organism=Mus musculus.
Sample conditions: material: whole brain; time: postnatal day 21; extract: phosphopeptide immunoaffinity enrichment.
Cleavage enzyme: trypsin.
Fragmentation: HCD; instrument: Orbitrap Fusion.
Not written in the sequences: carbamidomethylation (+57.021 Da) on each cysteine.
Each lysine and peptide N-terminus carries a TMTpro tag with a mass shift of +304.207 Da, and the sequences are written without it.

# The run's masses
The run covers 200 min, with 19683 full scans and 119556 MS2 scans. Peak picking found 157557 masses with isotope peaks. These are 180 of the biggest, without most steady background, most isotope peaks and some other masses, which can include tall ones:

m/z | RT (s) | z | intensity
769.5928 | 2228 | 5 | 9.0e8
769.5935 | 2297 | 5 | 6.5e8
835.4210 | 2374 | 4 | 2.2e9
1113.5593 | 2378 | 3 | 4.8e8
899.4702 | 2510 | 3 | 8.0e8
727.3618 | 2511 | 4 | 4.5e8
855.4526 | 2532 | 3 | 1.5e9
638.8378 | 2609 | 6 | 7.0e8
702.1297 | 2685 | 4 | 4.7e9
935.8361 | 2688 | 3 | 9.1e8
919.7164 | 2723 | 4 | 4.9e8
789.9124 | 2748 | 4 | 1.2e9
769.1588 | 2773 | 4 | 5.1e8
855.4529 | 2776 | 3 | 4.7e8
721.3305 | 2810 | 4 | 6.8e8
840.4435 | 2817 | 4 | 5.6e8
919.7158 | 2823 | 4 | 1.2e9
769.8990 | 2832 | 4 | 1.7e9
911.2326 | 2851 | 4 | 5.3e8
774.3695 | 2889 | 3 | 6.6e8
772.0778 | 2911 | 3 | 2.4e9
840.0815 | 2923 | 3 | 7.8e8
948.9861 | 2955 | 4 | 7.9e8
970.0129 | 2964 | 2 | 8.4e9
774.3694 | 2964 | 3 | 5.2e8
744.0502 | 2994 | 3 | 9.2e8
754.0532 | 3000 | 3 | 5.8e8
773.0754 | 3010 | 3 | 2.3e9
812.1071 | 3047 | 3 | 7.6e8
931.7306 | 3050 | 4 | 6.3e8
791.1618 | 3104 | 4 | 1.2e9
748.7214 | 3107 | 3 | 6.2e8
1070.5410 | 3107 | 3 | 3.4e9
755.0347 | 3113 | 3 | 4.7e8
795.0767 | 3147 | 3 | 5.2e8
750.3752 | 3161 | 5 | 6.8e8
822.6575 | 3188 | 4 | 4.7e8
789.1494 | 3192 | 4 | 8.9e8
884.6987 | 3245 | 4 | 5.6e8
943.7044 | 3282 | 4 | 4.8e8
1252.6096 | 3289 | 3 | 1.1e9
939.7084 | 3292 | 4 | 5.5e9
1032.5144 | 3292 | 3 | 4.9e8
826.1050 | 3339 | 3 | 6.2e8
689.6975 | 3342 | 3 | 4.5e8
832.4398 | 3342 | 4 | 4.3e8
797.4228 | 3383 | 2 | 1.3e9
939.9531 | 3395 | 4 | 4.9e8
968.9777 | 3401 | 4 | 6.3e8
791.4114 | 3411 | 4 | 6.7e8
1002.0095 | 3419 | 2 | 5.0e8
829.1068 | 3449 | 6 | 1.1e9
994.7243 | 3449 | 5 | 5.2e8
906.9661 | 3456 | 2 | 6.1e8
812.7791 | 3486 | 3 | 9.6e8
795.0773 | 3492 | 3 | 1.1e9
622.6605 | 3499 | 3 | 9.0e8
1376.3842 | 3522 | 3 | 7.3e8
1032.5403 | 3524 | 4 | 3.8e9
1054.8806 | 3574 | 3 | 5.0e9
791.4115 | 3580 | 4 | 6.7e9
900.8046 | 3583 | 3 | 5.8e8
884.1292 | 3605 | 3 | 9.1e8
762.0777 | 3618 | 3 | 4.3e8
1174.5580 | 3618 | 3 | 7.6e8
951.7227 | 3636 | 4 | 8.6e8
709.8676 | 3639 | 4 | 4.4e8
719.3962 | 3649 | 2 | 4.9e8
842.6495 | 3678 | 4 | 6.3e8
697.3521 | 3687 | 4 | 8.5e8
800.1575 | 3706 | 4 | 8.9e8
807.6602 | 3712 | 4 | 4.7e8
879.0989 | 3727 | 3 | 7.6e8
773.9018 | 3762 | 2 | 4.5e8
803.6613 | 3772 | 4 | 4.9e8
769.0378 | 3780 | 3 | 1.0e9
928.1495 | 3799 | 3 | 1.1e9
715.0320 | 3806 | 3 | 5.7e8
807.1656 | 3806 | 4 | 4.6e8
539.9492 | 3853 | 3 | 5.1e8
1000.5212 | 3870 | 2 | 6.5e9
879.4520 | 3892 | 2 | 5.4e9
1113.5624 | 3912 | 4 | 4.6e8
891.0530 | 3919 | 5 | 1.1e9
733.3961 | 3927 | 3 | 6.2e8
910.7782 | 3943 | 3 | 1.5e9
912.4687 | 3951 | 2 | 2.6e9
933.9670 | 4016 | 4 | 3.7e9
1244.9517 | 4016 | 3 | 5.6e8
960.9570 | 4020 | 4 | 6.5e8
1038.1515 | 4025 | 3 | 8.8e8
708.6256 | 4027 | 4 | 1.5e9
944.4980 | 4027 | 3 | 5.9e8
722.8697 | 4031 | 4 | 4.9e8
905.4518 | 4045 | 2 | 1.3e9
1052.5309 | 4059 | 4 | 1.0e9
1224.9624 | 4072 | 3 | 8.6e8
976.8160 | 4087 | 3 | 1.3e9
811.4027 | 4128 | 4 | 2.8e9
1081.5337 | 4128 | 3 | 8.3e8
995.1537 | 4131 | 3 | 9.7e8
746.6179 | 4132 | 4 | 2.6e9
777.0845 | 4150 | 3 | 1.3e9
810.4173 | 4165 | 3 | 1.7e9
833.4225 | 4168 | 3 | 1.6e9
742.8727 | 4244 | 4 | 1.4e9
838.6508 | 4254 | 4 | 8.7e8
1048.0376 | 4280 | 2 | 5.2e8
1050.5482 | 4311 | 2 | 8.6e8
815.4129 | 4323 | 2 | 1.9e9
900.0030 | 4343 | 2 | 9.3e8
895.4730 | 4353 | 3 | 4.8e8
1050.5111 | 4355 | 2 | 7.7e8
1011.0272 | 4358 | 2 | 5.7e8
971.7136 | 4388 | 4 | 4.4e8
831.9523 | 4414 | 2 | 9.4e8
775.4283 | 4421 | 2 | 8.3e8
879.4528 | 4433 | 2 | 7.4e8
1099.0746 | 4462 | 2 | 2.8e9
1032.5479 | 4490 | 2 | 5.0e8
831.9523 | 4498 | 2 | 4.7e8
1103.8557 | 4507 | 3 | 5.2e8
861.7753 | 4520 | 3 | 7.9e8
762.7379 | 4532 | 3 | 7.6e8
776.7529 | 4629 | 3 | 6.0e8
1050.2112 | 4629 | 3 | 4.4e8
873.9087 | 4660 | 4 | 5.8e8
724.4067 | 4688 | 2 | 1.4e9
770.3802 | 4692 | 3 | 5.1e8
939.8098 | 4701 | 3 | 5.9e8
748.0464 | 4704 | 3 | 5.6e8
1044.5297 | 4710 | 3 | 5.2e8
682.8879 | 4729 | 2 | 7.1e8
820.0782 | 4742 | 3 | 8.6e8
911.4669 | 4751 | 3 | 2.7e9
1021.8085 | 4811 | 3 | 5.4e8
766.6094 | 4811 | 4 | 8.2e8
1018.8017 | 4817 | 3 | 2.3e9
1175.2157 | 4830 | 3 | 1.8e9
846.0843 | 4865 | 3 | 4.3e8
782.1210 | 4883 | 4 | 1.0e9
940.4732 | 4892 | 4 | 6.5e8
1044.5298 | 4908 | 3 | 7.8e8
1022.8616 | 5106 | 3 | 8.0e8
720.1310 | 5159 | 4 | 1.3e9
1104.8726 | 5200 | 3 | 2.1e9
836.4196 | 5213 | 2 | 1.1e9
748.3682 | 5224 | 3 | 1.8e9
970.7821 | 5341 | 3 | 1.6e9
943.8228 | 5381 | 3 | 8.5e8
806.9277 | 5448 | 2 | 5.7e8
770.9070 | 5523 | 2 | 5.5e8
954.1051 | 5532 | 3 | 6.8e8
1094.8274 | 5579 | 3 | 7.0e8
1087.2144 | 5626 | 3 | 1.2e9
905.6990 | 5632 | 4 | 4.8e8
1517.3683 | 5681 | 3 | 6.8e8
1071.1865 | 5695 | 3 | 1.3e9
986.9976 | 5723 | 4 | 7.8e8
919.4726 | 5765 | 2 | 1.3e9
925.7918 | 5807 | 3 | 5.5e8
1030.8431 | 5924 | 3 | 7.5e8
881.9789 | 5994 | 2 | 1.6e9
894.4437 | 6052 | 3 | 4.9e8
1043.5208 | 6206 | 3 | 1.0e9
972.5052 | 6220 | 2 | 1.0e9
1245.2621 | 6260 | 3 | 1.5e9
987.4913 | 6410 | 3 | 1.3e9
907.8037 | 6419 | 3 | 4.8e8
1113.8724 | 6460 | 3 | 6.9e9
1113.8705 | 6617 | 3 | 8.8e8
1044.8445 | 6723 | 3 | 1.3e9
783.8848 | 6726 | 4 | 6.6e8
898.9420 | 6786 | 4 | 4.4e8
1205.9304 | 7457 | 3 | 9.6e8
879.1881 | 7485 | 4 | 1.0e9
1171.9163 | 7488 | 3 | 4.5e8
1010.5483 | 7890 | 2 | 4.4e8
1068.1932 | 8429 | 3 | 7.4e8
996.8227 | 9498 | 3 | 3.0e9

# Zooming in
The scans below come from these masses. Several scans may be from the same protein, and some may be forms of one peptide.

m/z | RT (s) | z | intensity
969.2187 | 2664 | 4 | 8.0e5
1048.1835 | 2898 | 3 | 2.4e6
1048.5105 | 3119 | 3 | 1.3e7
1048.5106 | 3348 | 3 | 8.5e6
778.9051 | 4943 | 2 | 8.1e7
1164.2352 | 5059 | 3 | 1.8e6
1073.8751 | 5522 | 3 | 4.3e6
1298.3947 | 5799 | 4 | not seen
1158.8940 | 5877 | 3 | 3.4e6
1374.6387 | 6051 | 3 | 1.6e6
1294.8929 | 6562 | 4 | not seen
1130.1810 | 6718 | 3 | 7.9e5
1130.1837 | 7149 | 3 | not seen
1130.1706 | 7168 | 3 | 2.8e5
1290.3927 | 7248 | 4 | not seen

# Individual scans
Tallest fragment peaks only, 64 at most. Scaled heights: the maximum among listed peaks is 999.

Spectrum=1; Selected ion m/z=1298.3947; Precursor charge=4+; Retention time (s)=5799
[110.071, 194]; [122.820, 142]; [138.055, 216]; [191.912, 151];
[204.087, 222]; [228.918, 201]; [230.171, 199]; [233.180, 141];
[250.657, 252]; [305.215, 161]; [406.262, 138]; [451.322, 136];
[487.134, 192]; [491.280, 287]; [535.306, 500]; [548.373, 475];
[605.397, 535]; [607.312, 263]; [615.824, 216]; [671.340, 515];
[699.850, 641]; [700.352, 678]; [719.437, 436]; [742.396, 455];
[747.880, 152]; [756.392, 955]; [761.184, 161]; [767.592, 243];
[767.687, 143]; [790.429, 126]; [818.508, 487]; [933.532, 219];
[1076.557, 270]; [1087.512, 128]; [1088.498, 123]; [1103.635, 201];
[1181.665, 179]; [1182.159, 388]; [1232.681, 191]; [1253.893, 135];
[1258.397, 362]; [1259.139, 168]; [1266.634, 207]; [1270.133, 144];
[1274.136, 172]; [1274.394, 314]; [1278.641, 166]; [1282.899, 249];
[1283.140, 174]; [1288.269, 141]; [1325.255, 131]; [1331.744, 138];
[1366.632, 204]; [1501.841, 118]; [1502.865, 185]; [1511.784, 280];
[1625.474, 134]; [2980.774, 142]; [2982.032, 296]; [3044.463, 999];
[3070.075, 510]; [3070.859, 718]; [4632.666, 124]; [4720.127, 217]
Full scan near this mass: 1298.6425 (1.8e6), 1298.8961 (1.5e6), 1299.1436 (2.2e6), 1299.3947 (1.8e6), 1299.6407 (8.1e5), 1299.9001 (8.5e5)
Best candidate: TEPGTATNHQGLPSM[Oxidation]DSEVLEM[Oxidation]S[Phospho]PEKSDGIVEGIDVNGPK 90%
Protein: UBX domain-containing protein 7 (Ubxn7, Q6P5G6)
Ion assignments: 110.071 -> Imm-H, 305.215 -> tag ion, 406.262 -> b1, 451.322 -> y1, 535.306 -> b2, 548.373 -> y2, 605.397 -> y3, 607.312 -> b9^2, 671.340 -> b10^2, 699.850 -> b11^2, 700.352 -> b11^2+i, 719.437 -> y4, 747.880 -> b12-NH3^2, 756.392 -> b12^2, 790.429 -> b5, 818.508 -> y5, 933.532 -> y6, 1076.557 -> b8, 1087.512 -> b18^2, 1103.635 -> y8, 1181.665 -> y17^2, 1182.159 -> y17^2+i, 1232.681 -> y9, 1331.744 -> y10, 1501.841 -> y12, 1511.784 -> b12

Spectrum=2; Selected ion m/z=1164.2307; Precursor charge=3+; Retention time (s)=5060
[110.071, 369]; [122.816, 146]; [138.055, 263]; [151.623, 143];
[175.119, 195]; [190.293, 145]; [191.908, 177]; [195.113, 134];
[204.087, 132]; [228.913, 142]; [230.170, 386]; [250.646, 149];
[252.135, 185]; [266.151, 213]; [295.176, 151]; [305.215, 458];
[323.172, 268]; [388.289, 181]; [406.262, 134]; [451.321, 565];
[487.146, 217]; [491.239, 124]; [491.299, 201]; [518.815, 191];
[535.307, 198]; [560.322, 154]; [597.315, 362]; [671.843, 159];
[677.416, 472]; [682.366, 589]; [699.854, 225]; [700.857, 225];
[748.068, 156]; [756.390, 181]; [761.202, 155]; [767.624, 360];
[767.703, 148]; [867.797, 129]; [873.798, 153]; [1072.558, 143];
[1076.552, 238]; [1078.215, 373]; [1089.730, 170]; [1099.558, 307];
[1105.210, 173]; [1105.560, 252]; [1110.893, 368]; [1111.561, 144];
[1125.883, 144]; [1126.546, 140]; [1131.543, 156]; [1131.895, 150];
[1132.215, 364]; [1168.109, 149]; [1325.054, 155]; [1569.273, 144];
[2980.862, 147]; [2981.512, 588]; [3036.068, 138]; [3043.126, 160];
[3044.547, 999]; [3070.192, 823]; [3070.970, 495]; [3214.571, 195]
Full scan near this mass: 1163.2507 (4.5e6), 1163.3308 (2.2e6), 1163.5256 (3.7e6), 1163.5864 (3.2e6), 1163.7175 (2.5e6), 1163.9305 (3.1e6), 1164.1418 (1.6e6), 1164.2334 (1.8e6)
Best candidate: TEPGTATNHQGLPSM[Oxidation]DSEVLEMS[Phospho]PEK at M+1 50%
Protein: UBX domain-containing protein 7 (Ubxn7, Q6P5G6), if the peptide is right
Ion assignments: 110.071 -> Imm-H, 305.215 -> tag ion, 406.262 -> b1, 451.321 -> y1, 535.307 -> b2, 677.416 -> y3, 699.854 -> b11^2, 756.390 -> b12^2, 1076.552 -> b8

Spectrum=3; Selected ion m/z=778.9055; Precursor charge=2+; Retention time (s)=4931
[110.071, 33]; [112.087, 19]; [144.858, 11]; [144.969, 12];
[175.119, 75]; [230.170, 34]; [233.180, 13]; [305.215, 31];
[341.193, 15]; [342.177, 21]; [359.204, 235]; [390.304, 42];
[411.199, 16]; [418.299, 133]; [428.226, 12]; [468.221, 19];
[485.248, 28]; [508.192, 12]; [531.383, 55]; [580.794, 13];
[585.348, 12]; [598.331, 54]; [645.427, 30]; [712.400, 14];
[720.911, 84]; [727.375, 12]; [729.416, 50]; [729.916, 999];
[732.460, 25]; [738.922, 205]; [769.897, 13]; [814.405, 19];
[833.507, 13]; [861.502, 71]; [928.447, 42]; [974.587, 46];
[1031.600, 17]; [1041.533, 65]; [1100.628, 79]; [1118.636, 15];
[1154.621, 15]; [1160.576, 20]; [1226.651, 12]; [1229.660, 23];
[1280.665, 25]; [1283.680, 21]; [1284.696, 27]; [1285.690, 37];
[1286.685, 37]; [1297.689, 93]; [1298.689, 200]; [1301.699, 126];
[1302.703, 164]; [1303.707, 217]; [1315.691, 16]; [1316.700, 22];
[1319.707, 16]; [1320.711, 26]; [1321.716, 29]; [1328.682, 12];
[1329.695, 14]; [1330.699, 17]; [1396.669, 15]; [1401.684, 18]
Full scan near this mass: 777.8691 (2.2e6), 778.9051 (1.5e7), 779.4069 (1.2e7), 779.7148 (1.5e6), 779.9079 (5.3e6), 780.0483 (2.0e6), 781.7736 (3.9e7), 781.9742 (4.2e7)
Best candidate: LINSELGS[Phospho]PSR 99%
Protein: Heparan-alpha-glucosaminide N-acetyltransferase (Hgsnat, Q3UDW8)
Ion assignments: 112.087 -> Imm-R-NH3, 175.119 -> y1, 305.215 -> tag ion, 341.193 -> y3-H2O, 342.177 -> y3-NH3, 359.204 -> y3, 390.304 -> a1, 418.299 -> b1, 428.226 -> y4-H3PO4, 485.248 -> y5-H3PO4, 508.192 -> y4-H2O, 531.383 -> b2, 598.331 -> y6-H3PO4, 645.427 -> b3, 727.375 -> y7-H3PO4, 729.916 -> p-H3PO4^2, 732.460 -> b4, 769.897 -> p-H2O^2, 814.405 -> y8-H3PO4, 833.507 -> a5, 861.502 -> b5, 928.447 -> y9-H3PO4, 974.587 -> b6, 1031.600 -> b7, 1041.533 -> y10-H3PO4, 1100.628 -> b8-H3PO4

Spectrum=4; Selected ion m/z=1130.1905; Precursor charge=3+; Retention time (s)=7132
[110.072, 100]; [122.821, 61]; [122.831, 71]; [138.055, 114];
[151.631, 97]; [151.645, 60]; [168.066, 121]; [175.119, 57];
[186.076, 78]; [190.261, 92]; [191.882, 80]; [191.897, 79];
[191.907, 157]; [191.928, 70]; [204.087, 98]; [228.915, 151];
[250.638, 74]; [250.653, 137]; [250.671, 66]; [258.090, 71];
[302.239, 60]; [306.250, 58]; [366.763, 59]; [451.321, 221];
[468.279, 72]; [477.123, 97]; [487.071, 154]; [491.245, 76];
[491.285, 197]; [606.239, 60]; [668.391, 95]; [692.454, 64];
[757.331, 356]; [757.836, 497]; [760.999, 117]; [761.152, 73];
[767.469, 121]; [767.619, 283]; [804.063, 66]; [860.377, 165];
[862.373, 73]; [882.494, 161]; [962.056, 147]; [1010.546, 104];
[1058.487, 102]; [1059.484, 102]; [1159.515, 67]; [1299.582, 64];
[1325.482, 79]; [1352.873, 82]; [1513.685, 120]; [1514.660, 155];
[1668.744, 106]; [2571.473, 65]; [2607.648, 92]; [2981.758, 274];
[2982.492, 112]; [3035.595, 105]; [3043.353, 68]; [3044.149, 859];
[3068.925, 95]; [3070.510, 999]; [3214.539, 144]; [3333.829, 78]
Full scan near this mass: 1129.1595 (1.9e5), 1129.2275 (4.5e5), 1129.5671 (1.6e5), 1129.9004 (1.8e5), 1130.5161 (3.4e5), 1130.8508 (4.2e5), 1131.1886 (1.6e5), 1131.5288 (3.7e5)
Best candidate: YSLVDQTSGDQS[Phospho]PLPPCTPTPPCAEMR 40% or YSLVDQTS[Phospho]GDQSPLPPCTPTPPCAEMR 25% or YSLVDQT[Phospho]SGDQSPLPPCTPTPPCAEMR 20%
Positional isomers that this scan does not fully resolve.
Protein: Tyrosine-protein phosphatase non-receptor type 11 (Ptpn11, P35235)
Ion assignments (best match): 175.119 -> y1, 468.279 -> b1, 668.391 -> b3, 757.331 -> y13^2, 757.836 -> y13^2+i, 767.469 -> b4, 860.377 -> y7, 882.494 -> b5, 1010.546 -> b6, 1058.487 -> y9, 1059.484 -> y9+i, 1159.515 -> y10, 1513.685 -> y13

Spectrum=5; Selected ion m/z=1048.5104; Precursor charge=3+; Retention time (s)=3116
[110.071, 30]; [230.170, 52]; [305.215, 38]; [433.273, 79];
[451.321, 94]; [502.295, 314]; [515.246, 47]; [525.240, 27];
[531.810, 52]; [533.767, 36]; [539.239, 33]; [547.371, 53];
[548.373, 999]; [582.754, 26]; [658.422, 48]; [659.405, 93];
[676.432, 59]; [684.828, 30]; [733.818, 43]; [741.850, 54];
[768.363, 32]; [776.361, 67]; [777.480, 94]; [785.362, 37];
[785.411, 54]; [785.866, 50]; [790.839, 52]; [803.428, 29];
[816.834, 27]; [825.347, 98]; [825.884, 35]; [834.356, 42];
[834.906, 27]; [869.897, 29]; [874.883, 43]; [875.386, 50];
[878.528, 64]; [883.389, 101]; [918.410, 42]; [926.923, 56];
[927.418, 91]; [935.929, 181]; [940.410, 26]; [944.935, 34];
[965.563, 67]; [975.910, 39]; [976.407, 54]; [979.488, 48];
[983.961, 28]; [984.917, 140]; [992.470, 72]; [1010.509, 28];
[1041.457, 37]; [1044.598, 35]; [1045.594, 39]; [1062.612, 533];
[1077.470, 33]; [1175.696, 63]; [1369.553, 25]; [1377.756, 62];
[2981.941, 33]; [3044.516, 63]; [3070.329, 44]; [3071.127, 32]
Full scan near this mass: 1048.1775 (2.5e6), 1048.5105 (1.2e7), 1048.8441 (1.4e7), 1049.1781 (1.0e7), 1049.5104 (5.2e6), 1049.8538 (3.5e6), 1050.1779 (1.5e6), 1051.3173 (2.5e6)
Best candidate: QS[Phospho]PAN[Deamidated]GHSSTNNSVSDLPSTTQPK 90%
Protein: Peripheral plasma membrane protein CASK (Cask, O70589)
Ion assignments: 110.071 -> Imm-H, 305.215 -> tag ion, 433.273 -> b1, 451.321 -> y1, 502.295 -> b2-H3PO4, 515.246 -> internal-PSTTQ, 531.810 -> y7^2, 533.767 -> b8-H3PO4^2, 539.239 -> b7^2, 548.373 -> y2, 582.754 -> b8^2, 658.422 -> y3-H2O, 659.405 -> y3-NH3, 676.432 -> y3, 684.828 -> b11-H3PO4^2, 733.818 -> b11^2, 741.850 -> b12-H3PO4^2, 768.363 -> b4, 777.480 -> y4, 785.362 -> b13-H3PO4^2, 785.411 -> b5-H3PO4, 785.866 -> b13-H3PO4^2+i, 790.839 -> b12^2, 825.347 -> b13-H2O^2, 834.356 -> b13^2, 834.906 -> b14-H3PO4^2, 874.883 -> b14-H2O^2, 875.386 -> b14-H2O^2+i, 878.528 -> y5, 883.389 -> b5, 935.929 -> b16-H3PO4^2, 940.410 -> b6, 965.563 -> y6, 975.910 -> b16-H2O^2, 976.407 -> b16-NH3^2, 979.488 -> b7-H3PO4, 984.917 -> b16^2, 992.470 -> b17-H3PO4^2, 1041.457 -> b17^2, 1044.598 -> y7-H2O, 1045.594 -> y7-NH3, 1062.612 -> y7, 1077.470 -> b7, 1175.696 -> y8, 1377.756 -> y10

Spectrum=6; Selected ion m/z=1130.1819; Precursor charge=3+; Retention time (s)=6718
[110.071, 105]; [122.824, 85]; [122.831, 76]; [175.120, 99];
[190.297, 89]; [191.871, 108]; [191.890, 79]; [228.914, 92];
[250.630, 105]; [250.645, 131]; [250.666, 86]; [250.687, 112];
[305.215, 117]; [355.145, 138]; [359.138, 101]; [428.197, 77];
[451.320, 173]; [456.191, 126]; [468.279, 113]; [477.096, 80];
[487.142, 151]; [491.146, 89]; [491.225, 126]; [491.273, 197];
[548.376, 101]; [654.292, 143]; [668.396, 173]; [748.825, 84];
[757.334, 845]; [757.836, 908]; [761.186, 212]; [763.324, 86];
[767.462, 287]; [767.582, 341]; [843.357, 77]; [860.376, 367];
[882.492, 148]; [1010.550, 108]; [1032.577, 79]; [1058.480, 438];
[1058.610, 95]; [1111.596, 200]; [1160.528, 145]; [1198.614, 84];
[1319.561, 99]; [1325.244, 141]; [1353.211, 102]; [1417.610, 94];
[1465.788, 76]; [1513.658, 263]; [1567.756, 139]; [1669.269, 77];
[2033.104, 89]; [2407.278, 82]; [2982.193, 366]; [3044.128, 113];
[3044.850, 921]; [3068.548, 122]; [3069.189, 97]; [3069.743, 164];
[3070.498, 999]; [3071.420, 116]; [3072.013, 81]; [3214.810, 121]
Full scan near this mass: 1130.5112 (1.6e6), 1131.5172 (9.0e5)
Best candidate: YSLVDQTSGDQS[Phospho]PLPPCTPTPPCAEMR 90% or YSLVDQTS[Phospho]GDQSPLPPCTPTPPCAEMR 10%
Positional isomers that this scan does not fully resolve.
Protein: Tyrosine-protein phosphatase non-receptor type 11 (Ptpn11, P35235)
Ion assignments (best match): 175.120 -> y1, 305.215 -> tag ion, 355.145 -> internal-PPC, 359.138 -> internal-PCT, 456.191 -> internal-PPCT, 468.279 -> b1, 654.292 -> internal-PPCTPT, 668.396 -> b3, 748.825 -> y13-NH3^2, 757.334 -> y13^2, 757.836 -> y13^2+i, 763.324 -> y6, 767.462 -> b4, 843.357 -> y7-NH3, 860.376 -> y7, 882.492 -> b5, 1010.550 -> b6, 1058.480 -> y9, 1111.596 -> b7, 1319.561 -> y11, 1417.610 -> y25^2, 1513.658 -> y13, 1567.756 -> b12-H3PO4

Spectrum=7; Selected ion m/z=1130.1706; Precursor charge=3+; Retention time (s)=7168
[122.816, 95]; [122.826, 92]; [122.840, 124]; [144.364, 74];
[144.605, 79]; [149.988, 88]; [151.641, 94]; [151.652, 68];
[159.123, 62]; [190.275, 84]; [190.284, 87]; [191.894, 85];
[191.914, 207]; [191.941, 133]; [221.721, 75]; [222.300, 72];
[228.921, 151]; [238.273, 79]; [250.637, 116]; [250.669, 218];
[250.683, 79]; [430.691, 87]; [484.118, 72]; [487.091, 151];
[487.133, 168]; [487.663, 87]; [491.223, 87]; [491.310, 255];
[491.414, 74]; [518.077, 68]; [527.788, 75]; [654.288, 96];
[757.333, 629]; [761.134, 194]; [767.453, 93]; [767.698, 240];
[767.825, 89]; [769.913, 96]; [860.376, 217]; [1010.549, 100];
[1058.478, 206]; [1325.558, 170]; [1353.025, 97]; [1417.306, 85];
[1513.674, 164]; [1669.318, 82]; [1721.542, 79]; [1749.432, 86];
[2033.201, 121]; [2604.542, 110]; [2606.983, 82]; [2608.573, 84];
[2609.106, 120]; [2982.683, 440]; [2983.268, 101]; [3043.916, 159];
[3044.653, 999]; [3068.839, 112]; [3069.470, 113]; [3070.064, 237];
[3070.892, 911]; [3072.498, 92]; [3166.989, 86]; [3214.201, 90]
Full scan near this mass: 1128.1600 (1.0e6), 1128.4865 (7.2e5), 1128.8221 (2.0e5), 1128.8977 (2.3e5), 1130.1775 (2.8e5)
Best candidate: YSLVDQTSGDQS[Phospho]PLPPCTPTPPCAEMR 30% or YSLVDQTS[Phospho]GDQSPLPPCTPTPPCAEMR 15% or YSLVDQT[Phospho]SGDQSPLPPCTPTPPCAEMR 15%
Positional isomers that this scan does not fully resolve.
Protein: Tyrosine-protein phosphatase non-receptor type 11 (Ptpn11, P35235), if the peptide is right
Ion assignments (best match): 430.691 -> y7^2, 757.333 -> y13^2, 860.376 -> y7, 1010.549 -> b6, 1058.478 -> y9, 1513.674 -> y13

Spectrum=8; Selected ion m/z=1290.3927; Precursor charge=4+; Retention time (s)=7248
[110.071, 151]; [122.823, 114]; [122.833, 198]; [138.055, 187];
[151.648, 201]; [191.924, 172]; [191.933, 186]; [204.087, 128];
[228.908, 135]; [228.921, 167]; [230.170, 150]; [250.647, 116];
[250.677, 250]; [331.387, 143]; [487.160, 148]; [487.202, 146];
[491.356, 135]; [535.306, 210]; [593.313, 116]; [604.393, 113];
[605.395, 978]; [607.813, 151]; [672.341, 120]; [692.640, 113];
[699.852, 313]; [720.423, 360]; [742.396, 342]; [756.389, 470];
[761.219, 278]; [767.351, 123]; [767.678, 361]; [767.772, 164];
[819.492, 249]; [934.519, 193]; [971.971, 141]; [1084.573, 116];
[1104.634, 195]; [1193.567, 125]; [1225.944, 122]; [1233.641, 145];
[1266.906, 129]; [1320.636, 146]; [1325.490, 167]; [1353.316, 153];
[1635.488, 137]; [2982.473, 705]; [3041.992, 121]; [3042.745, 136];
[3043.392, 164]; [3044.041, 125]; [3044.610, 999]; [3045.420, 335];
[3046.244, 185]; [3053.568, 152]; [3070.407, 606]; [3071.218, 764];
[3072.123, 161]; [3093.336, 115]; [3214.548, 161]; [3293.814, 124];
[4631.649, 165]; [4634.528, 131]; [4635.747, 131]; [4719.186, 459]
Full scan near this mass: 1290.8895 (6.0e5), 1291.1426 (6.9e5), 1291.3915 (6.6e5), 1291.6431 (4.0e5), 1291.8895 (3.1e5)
Best candidate: TEPGTATNHQGLPSMDSEVLEMS[Phospho]PEKSDGIVEGIDVNGPK 30% or TEPGTATNHQGLPSMDS[Phospho]EVLEMSPEKSDGIVEGIDVNGPK 15% or TEPGTATNHQGLPS[Phospho]MDSEVLEMSPEKSDGIVEGIDVNGPK 10% or TEPGTATNHQGLPSMDSEVLEMSPEKS[Phospho]DGIVEGIDVNGPK 5%
Positional isomers that this scan does not fully resolve.
Protein: UBX domain-containing protein 7 (Ubxn7, Q6P5G6), if the peptide is right
Ion assignments (best match): 110.071 -> Imm-H, 535.306 -> b2, 605.395 -> y3, 699.852 -> b11^2, 756.389 -> b12^2

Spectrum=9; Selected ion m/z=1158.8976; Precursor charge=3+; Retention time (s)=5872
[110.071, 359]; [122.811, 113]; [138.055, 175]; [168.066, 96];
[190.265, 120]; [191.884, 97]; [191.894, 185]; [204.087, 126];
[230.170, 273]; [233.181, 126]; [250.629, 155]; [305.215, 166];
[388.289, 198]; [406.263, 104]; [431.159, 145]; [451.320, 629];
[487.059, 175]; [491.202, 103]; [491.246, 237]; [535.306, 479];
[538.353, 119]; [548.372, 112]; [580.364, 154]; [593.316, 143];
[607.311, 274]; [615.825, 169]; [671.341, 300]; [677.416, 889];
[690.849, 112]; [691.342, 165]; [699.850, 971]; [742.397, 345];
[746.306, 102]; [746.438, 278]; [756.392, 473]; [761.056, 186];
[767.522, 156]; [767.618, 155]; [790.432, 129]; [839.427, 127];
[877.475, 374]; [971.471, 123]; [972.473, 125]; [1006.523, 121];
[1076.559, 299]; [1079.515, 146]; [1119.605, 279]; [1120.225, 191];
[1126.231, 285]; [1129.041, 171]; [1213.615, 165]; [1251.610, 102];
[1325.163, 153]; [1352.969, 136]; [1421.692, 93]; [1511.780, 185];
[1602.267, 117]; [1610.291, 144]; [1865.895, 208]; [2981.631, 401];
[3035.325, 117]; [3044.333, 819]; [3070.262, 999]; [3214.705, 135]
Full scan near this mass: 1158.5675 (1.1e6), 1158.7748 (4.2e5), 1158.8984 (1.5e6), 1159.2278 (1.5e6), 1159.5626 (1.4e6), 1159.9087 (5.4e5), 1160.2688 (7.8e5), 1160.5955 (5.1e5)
Best candidate: TEPGTATNHQGLPSMDSEVLEMS[Phospho]PEK at M+1 99%
Protein: UBX domain-containing protein 7 (Ubxn7, Q6P5G6)
Ion assignments: 110.071 -> Imm-H, 305.215 -> tag ion, 406.263 -> b1, 431.159 -> internal-PSMD, 451.320 -> y1, 535.306 -> b2, 580.364 -> y2, 607.311 -> b9^2, 671.341 -> b10^2, 677.416 -> y3, 690.849 -> b11-H2O^2, 691.342 -> b11-NH3^2, 699.850 -> b11^2, 746.438 -> y4-H3PO4, 756.392 -> b12^2, 790.432 -> b5, 839.427 -> b14-H2O^2, 877.475 -> y5-H3PO4, 971.471 -> b16^2, 1006.523 -> y6-H3PO4, 1076.559 -> b8, 1079.515 -> b18^2, 1119.605 -> y7-H3PO4, 1129.041 -> b19^2, 1213.615 -> b9, 1511.780 -> b12

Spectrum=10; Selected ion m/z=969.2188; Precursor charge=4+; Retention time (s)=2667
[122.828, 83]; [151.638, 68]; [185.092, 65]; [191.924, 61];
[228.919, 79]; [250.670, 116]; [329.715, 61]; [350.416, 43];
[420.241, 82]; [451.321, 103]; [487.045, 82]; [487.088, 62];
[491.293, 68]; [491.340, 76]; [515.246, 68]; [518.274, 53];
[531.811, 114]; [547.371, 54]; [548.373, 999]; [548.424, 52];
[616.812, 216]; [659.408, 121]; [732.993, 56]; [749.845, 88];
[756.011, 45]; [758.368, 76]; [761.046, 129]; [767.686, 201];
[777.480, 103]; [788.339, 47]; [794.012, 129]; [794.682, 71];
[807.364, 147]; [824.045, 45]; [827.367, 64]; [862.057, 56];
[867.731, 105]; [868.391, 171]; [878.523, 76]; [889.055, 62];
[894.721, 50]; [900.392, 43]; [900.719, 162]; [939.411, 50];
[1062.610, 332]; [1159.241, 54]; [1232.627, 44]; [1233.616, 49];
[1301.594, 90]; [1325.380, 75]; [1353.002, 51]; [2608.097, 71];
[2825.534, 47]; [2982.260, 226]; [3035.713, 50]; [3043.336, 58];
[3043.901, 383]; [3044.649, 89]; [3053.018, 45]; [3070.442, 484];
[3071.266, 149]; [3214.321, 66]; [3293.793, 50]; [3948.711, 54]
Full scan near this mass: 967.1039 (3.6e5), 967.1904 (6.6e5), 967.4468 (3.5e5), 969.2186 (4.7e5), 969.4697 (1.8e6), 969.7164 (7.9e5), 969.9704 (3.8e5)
Compared with scan 5, this peptide measures about 730.34 Da heavier. Shared peaks include scan 5's y1, y2, y4, y5, y7 and y7^2.
Best candidate: DSPSTSRQS[Phospho]PAN[Deamidated]GHSSTNNSVSDLPSTTQPK 90%
Protein: Peripheral plasma membrane protein CASK (Cask, O70589)
Ion assignments: 420.241 -> b1, 451.321 -> y1, 515.246 -> internal-PSTTQ, 518.274 -> b7^2, 531.811 -> y7^2, 548.373 -> y2, 616.812 -> b9-H3PO4^2, 659.408 -> y3-NH3, 732.993 -> b18^3, 749.845 -> b11^2, 758.368 -> b12-H3PO4^2, 777.480 -> y4, 807.364 -> b12^2, 827.367 -> b13-NH3^2, 862.057 -> b22^3, 878.523 -> y5, 900.392 -> b23^3, 939.411 -> b15-NH3^2, 1062.610 -> y7, 1232.627 -> b9-H3PO4

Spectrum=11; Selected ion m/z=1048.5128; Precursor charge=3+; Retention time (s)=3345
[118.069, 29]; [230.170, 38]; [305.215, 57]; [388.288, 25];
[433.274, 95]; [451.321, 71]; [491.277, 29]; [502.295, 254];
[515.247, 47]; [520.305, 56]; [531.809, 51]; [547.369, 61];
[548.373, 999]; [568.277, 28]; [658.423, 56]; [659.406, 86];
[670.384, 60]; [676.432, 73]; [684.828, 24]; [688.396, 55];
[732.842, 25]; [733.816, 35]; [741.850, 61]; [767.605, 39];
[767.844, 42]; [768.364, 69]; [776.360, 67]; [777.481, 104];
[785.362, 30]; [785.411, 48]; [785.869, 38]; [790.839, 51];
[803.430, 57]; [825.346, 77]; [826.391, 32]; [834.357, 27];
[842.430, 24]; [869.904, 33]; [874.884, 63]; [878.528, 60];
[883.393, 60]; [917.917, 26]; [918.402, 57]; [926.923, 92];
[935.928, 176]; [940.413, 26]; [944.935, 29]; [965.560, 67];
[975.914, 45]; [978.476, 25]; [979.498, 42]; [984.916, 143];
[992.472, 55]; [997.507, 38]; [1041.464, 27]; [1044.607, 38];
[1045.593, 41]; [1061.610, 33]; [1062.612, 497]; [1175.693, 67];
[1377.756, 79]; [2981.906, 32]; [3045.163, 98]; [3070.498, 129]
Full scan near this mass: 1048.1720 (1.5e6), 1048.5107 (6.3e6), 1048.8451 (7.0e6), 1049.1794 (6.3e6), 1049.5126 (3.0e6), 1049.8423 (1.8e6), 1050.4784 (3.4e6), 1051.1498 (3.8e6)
Same precursor as scan 5, but 4 min later. A modification may sit on another residue here, which would move the fragments between the two sites. The peaks in common include scan 5's y3, y4, y5, y6, y7, y7^2, y8 and y10.
Best candidate: QSPAN[Deamidated]GHS[Phospho]STNNSVSDLPSTTQPK 90%
Protein: Peripheral plasma membrane protein CASK (Cask, O70589)
Ion assignments: 305.215 -> tag ion, 433.274 -> b1, 451.321 -> y1, 502.295 -> b2-H2O, 515.247 -> internal-PSTTQ, 520.305 -> b2, 531.809 -> y7^2, 548.373 -> y2, 658.423 -> y3-H2O, 659.406 -> y3-NH3, 670.384 -> b4-H2O, 676.432 -> y3, 684.828 -> b11-H3PO4^2, 688.396 -> b4, 733.816 -> b11^2, 741.850 -> b12-H3PO4^2, 777.481 -> y4, 785.362 -> b13-H3PO4^2, 785.411 -> b5-H2O, 785.869 -> b13-H3PO4^2+i, 790.839 -> b12^2, 803.430 -> b5, 825.346 -> b13-H2O^2, 834.357 -> b13^2, 842.430 -> b6-H2O, 874.884 -> b14-H2O^2, 878.528 -> y5, 918.402 -> b15-H2O^2, 935.928 -> b16-H3PO4^2, 965.560 -> y6, 975.914 -> b16-H2O^2, 979.498 -> b7-H2O, 984.916 -> b16^2, 992.472 -> b17-H3PO4^2, 997.507 -> b7, 1041.464 -> b17^2, 1044.607 -> y7-H2O, 1045.593 -> y7-NH3, 1062.612 -> y7, 1175.693 -> y8, 1377.756 -> y10

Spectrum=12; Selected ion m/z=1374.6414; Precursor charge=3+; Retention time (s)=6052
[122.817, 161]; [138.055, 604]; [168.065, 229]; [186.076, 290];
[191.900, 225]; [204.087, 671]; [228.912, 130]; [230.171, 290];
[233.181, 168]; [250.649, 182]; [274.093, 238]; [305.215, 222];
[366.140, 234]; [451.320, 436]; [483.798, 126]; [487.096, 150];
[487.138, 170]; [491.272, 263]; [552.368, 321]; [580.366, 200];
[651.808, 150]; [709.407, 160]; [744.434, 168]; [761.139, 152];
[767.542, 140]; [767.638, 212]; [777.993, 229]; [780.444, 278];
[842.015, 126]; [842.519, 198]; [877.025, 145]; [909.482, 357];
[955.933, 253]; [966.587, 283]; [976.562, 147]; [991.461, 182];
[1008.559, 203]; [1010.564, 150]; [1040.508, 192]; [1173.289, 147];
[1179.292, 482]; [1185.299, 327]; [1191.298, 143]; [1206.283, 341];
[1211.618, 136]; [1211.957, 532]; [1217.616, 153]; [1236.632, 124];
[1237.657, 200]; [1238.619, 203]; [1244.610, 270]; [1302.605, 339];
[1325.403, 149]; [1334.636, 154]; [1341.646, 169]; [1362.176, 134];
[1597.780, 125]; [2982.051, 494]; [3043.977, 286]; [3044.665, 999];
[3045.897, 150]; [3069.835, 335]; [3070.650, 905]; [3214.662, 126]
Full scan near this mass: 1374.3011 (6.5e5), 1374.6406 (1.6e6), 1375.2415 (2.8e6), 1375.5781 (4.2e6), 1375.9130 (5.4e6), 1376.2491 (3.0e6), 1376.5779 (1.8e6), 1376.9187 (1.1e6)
Best candidate: RGPEGEGS[Phospho]MDGPGPQGDAPSFLSDSATQVEAEEK at M+1 90%
Protein: Ubiquitin carboxyl-terminal hydrolase 19 (Usp19, Q3UJD6)
Ion assignments: 305.215 -> tag ion, 451.320 -> y1, 580.366 -> y2, 651.808 -> b10-H3PO4^2, 709.407 -> y3, 744.434 -> b4, 780.444 -> y4, 909.482 -> y5, 955.933 -> b17-H3PO4^2, 991.461 -> b18-H3PO4^2, 1008.559 -> y6, 1237.657 -> y8, 1302.605 -> b10-H3PO4, 1341.646 -> p-H3PO4^3, 1597.780 -> y12

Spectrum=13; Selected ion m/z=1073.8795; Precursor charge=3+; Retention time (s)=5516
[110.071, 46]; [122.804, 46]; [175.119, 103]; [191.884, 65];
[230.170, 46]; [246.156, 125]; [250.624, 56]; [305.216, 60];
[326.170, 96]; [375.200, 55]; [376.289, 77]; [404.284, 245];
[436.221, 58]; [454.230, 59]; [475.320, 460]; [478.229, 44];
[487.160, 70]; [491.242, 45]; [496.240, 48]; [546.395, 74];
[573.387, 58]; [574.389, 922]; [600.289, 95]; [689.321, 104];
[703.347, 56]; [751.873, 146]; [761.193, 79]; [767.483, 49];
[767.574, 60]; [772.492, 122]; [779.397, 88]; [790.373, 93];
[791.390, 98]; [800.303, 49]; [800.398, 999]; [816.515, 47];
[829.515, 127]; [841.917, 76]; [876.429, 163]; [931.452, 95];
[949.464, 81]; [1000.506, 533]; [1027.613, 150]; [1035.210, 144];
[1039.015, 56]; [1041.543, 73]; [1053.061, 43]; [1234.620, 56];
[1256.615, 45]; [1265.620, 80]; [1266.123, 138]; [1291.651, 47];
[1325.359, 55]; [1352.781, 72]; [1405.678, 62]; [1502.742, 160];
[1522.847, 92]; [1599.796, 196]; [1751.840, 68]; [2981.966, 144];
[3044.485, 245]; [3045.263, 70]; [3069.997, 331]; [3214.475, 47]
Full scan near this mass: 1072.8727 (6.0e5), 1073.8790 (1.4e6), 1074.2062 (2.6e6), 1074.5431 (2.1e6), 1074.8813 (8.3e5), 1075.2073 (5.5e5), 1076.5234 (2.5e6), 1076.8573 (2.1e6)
Best candidate: VAVPTGPTPLDST[Phospho]PPGGGPHPLTGQEEAR 95%
Protein: Ubiquitin carboxyl-terminal hydrolase 19 (Usp19, Q3UJD6)
Ion assignments: 110.071 -> Imm-H, 175.119 -> y1, 246.156 -> y2, 305.216 -> tag ion, 326.170 -> internal-PLD, 375.200 -> y3, 376.289 -> a1, 404.284 -> b1, 454.230 -> internal-PTGPT, 475.320 -> b2, 546.395 -> a3, 574.389 -> b3, 689.321 -> y6, 703.347 -> y14^2, 751.873 -> y15^2, 772.492 -> b5, 790.373 -> y7, 791.390 -> y16-H2O^2, 800.398 -> y16^2, 829.515 -> b6, 841.917 -> y17-H3PO4^2, 1000.506 -> y9, 1027.613 -> b8, 1234.620 -> y11, 1291.651 -> y12, 1352.781 -> b11, 1405.678 -> y14, 1502.742 -> y15, 1522.847 -> b13-H3PO4, 1599.796 -> y16

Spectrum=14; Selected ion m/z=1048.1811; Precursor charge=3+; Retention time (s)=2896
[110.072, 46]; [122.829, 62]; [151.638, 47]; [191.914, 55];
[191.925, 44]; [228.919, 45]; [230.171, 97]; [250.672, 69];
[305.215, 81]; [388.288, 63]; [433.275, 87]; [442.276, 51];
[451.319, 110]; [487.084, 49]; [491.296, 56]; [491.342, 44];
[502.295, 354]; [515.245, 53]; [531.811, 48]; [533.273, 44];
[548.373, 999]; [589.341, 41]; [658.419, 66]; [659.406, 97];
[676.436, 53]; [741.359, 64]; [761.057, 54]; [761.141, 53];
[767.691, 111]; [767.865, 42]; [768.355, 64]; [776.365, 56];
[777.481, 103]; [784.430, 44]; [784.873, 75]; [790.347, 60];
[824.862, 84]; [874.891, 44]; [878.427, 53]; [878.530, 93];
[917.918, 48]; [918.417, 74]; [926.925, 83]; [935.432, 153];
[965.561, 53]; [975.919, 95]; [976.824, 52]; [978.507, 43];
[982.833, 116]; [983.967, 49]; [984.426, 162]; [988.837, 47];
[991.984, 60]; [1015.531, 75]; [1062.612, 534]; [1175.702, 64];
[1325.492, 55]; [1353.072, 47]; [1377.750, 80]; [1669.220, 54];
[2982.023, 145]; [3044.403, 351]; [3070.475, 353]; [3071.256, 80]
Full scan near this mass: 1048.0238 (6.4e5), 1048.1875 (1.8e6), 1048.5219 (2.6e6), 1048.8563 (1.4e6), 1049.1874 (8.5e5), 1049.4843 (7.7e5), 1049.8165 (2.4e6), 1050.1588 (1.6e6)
Relative to scan 5, this peptide measures about 0.99 Da lighter. Shared peaks include that scan's y3, y4, y5, y6, y7, y7^2, y8 and y10. Moved by the same mass, divided by the ion's charge: that scan's b12^2 to 790.347, b16^2 to 984.426.
Best candidate: QS[Phospho]PANGHSSTNNSVSDLPSTTQPK 99%
Protein: Peripheral plasma membrane protein CASK (Cask, O70589)
Ion assignments: 110.072 -> Imm-H, 305.215 -> tag ion, 433.275 -> b1, 451.319 -> y1, 502.295 -> b2-H3PO4, 515.245 -> internal-PSTTQ, 531.811 -> y7^2, 533.273 -> b8-H3PO4^2, 548.373 -> y2, 658.419 -> y3-H2O, 659.406 -> y3-NH3, 676.436 -> y3, 741.359 -> b12-H3PO4^2, 768.355 -> b4, 777.481 -> y4, 784.430 -> b5-H3PO4, 784.873 -> b13-H3PO4^2, 790.347 -> b12^2, 824.862 -> b13-H2O^2, 874.891 -> b14-NH3^2, 878.530 -> y5, 935.432 -> b16-H3PO4^2, 965.561 -> y6, 975.919 -> b16-NH3^2, 978.507 -> b7-H3PO4, 984.426 -> b16^2, 991.984 -> b17-H3PO4^2, 1015.531 -> p-H3PO4^3, 1062.612 -> y7, 1175.702 -> y8, 1377.750 -> y10

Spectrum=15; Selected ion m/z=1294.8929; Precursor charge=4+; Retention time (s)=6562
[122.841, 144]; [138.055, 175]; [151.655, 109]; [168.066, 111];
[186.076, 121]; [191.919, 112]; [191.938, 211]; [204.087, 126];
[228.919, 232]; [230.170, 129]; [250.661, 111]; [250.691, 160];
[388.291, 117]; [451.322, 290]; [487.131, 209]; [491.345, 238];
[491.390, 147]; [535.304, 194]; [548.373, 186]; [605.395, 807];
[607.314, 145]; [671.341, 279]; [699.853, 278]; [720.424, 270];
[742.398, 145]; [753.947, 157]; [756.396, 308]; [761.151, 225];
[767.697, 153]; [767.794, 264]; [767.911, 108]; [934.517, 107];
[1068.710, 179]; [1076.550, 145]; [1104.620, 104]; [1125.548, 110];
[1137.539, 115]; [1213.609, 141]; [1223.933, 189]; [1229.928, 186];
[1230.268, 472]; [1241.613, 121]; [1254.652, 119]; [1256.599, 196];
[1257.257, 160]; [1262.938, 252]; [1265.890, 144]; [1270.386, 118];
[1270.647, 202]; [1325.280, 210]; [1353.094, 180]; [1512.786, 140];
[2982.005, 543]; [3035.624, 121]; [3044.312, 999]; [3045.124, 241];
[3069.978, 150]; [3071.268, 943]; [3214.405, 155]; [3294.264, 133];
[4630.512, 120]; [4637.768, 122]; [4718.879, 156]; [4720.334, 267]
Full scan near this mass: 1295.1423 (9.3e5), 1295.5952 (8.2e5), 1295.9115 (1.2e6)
Best candidate: TEPGTATNHQGLPS[Phospho]M[Oxidation]DSEVLEMSPEKSDGIVEGIDVN[Deamidated]GPK at M+1 90%
Protein: UBX domain-containing protein 7 (Ubxn7, Q6P5G6)
Ion assignments: 451.322 -> y1, 535.304 -> b2, 548.373 -> y2, 605.395 -> y3, 607.314 -> b9^2, 671.341 -> b10^2, 699.853 -> b11^2, 720.424 -> y4, 756.396 -> b12^2, 934.517 -> y6, 1076.550 -> b8, 1104.620 -> y8, 1213.609 -> b9

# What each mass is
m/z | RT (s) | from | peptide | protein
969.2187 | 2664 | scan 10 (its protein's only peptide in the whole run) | DSPSTSRQS[Phospho]PAN[Deamidated]GHSSTNNSVSDLPSTTQPK | Cask (rests on one peptide)
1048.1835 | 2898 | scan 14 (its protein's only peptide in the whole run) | QS[Phospho]PANGHSSTNNSVSDLPSTTQPK | Cask (rests on one peptide)
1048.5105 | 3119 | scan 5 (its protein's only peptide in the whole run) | QS[Phospho]PAN[Deamidated]GHSSTNNSVSDLPSTTQPK | Cask (rests on one peptide)
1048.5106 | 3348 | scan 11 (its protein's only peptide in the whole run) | QSPAN[Deamidated]GHS[Phospho]STNNSVSDLPSTTQPK | Cask (rests on one peptide)
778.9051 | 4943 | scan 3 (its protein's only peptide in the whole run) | LINSELGS[Phospho]PSR | Hgsnat (rests on one peptide)
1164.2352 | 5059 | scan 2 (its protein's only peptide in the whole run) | TEPGTATNHQGLPSM[Oxidation]DSEVLEMS[Phospho]PEK at M+1 (uncertain) | Ubxn7, if the peptide is right (rests on one peptide)
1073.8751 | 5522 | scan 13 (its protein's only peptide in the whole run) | VAVPTGPTPLDST[Phospho]PPGGGPHPLTGQEEAR | Usp19 (rests on one peptide)
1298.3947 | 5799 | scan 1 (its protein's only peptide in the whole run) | TEPGTATNHQGLPSM[Oxidation]DSEVLEM[Oxidation]S[Phospho]PEKSDGIVEGIDVNGPK | Ubxn7 (rests on one peptide)
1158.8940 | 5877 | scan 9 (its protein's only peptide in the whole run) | TEPGTATNHQGLPSMDSEVLEMS[Phospho]PEK at M+1 | Ubxn7 (rests on one peptide)
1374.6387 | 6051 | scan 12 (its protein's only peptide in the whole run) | RGPEGEGS[Phospho]MDGPGPQGDAPSFLSDSATQVEAEEK at M+1 | Usp19 (rests on one peptide)
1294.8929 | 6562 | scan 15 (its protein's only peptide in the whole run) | TEPGTATNHQGLPS[Phospho]M[Oxidation]DSEVLEMSPEKSDGIVEGIDVN[Deamidated]GPK at M+1 | Ubxn7 (rests on one peptide)
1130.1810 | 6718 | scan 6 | YSLVDQTSGDQS[Phospho]PLPPCTPTPPCAEMR (site uncertain) | Ptpn11
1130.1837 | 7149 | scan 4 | YSLVDQTSGDQS[Phospho]PLPPCTPTPPCAEMR (site uncertain) | Ptpn11
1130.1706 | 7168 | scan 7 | YSLVDQTSGDQS[Phospho]PLPPCTPTPPCAEMR (only a guess) | Ptpn11, if the peptide is right
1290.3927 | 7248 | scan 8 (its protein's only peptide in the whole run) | TEPGTATNHQGLPSMDSEVLEMS[Phospho]PEKSDGIVEGIDVNGPK (only a guess) | Ubxn7, if the peptide is right (rests on one peptide)

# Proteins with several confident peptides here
- Scans 1, 9 and 15: 2 peptides of UBX domain-containing protein 7 (Ubxn7, Q6P5G6). These scans cover residues 351-390 of its 467 residues. Scans 2 and 8 may belong here too.
- Scans 5, 10, 11 and 14: 2 peptides of Peripheral plasma membrane protein CASK (Cask, O70589). These scans cover residues 581-611 of its 926 residues.
- Scans 12 and 13: 2 peptides of Ubiquitin carboxyl-terminal hydrolase 19 (Usp19, Q3UJD6). These scans cover residues 213-246 and 437-465 of its 1360 residues.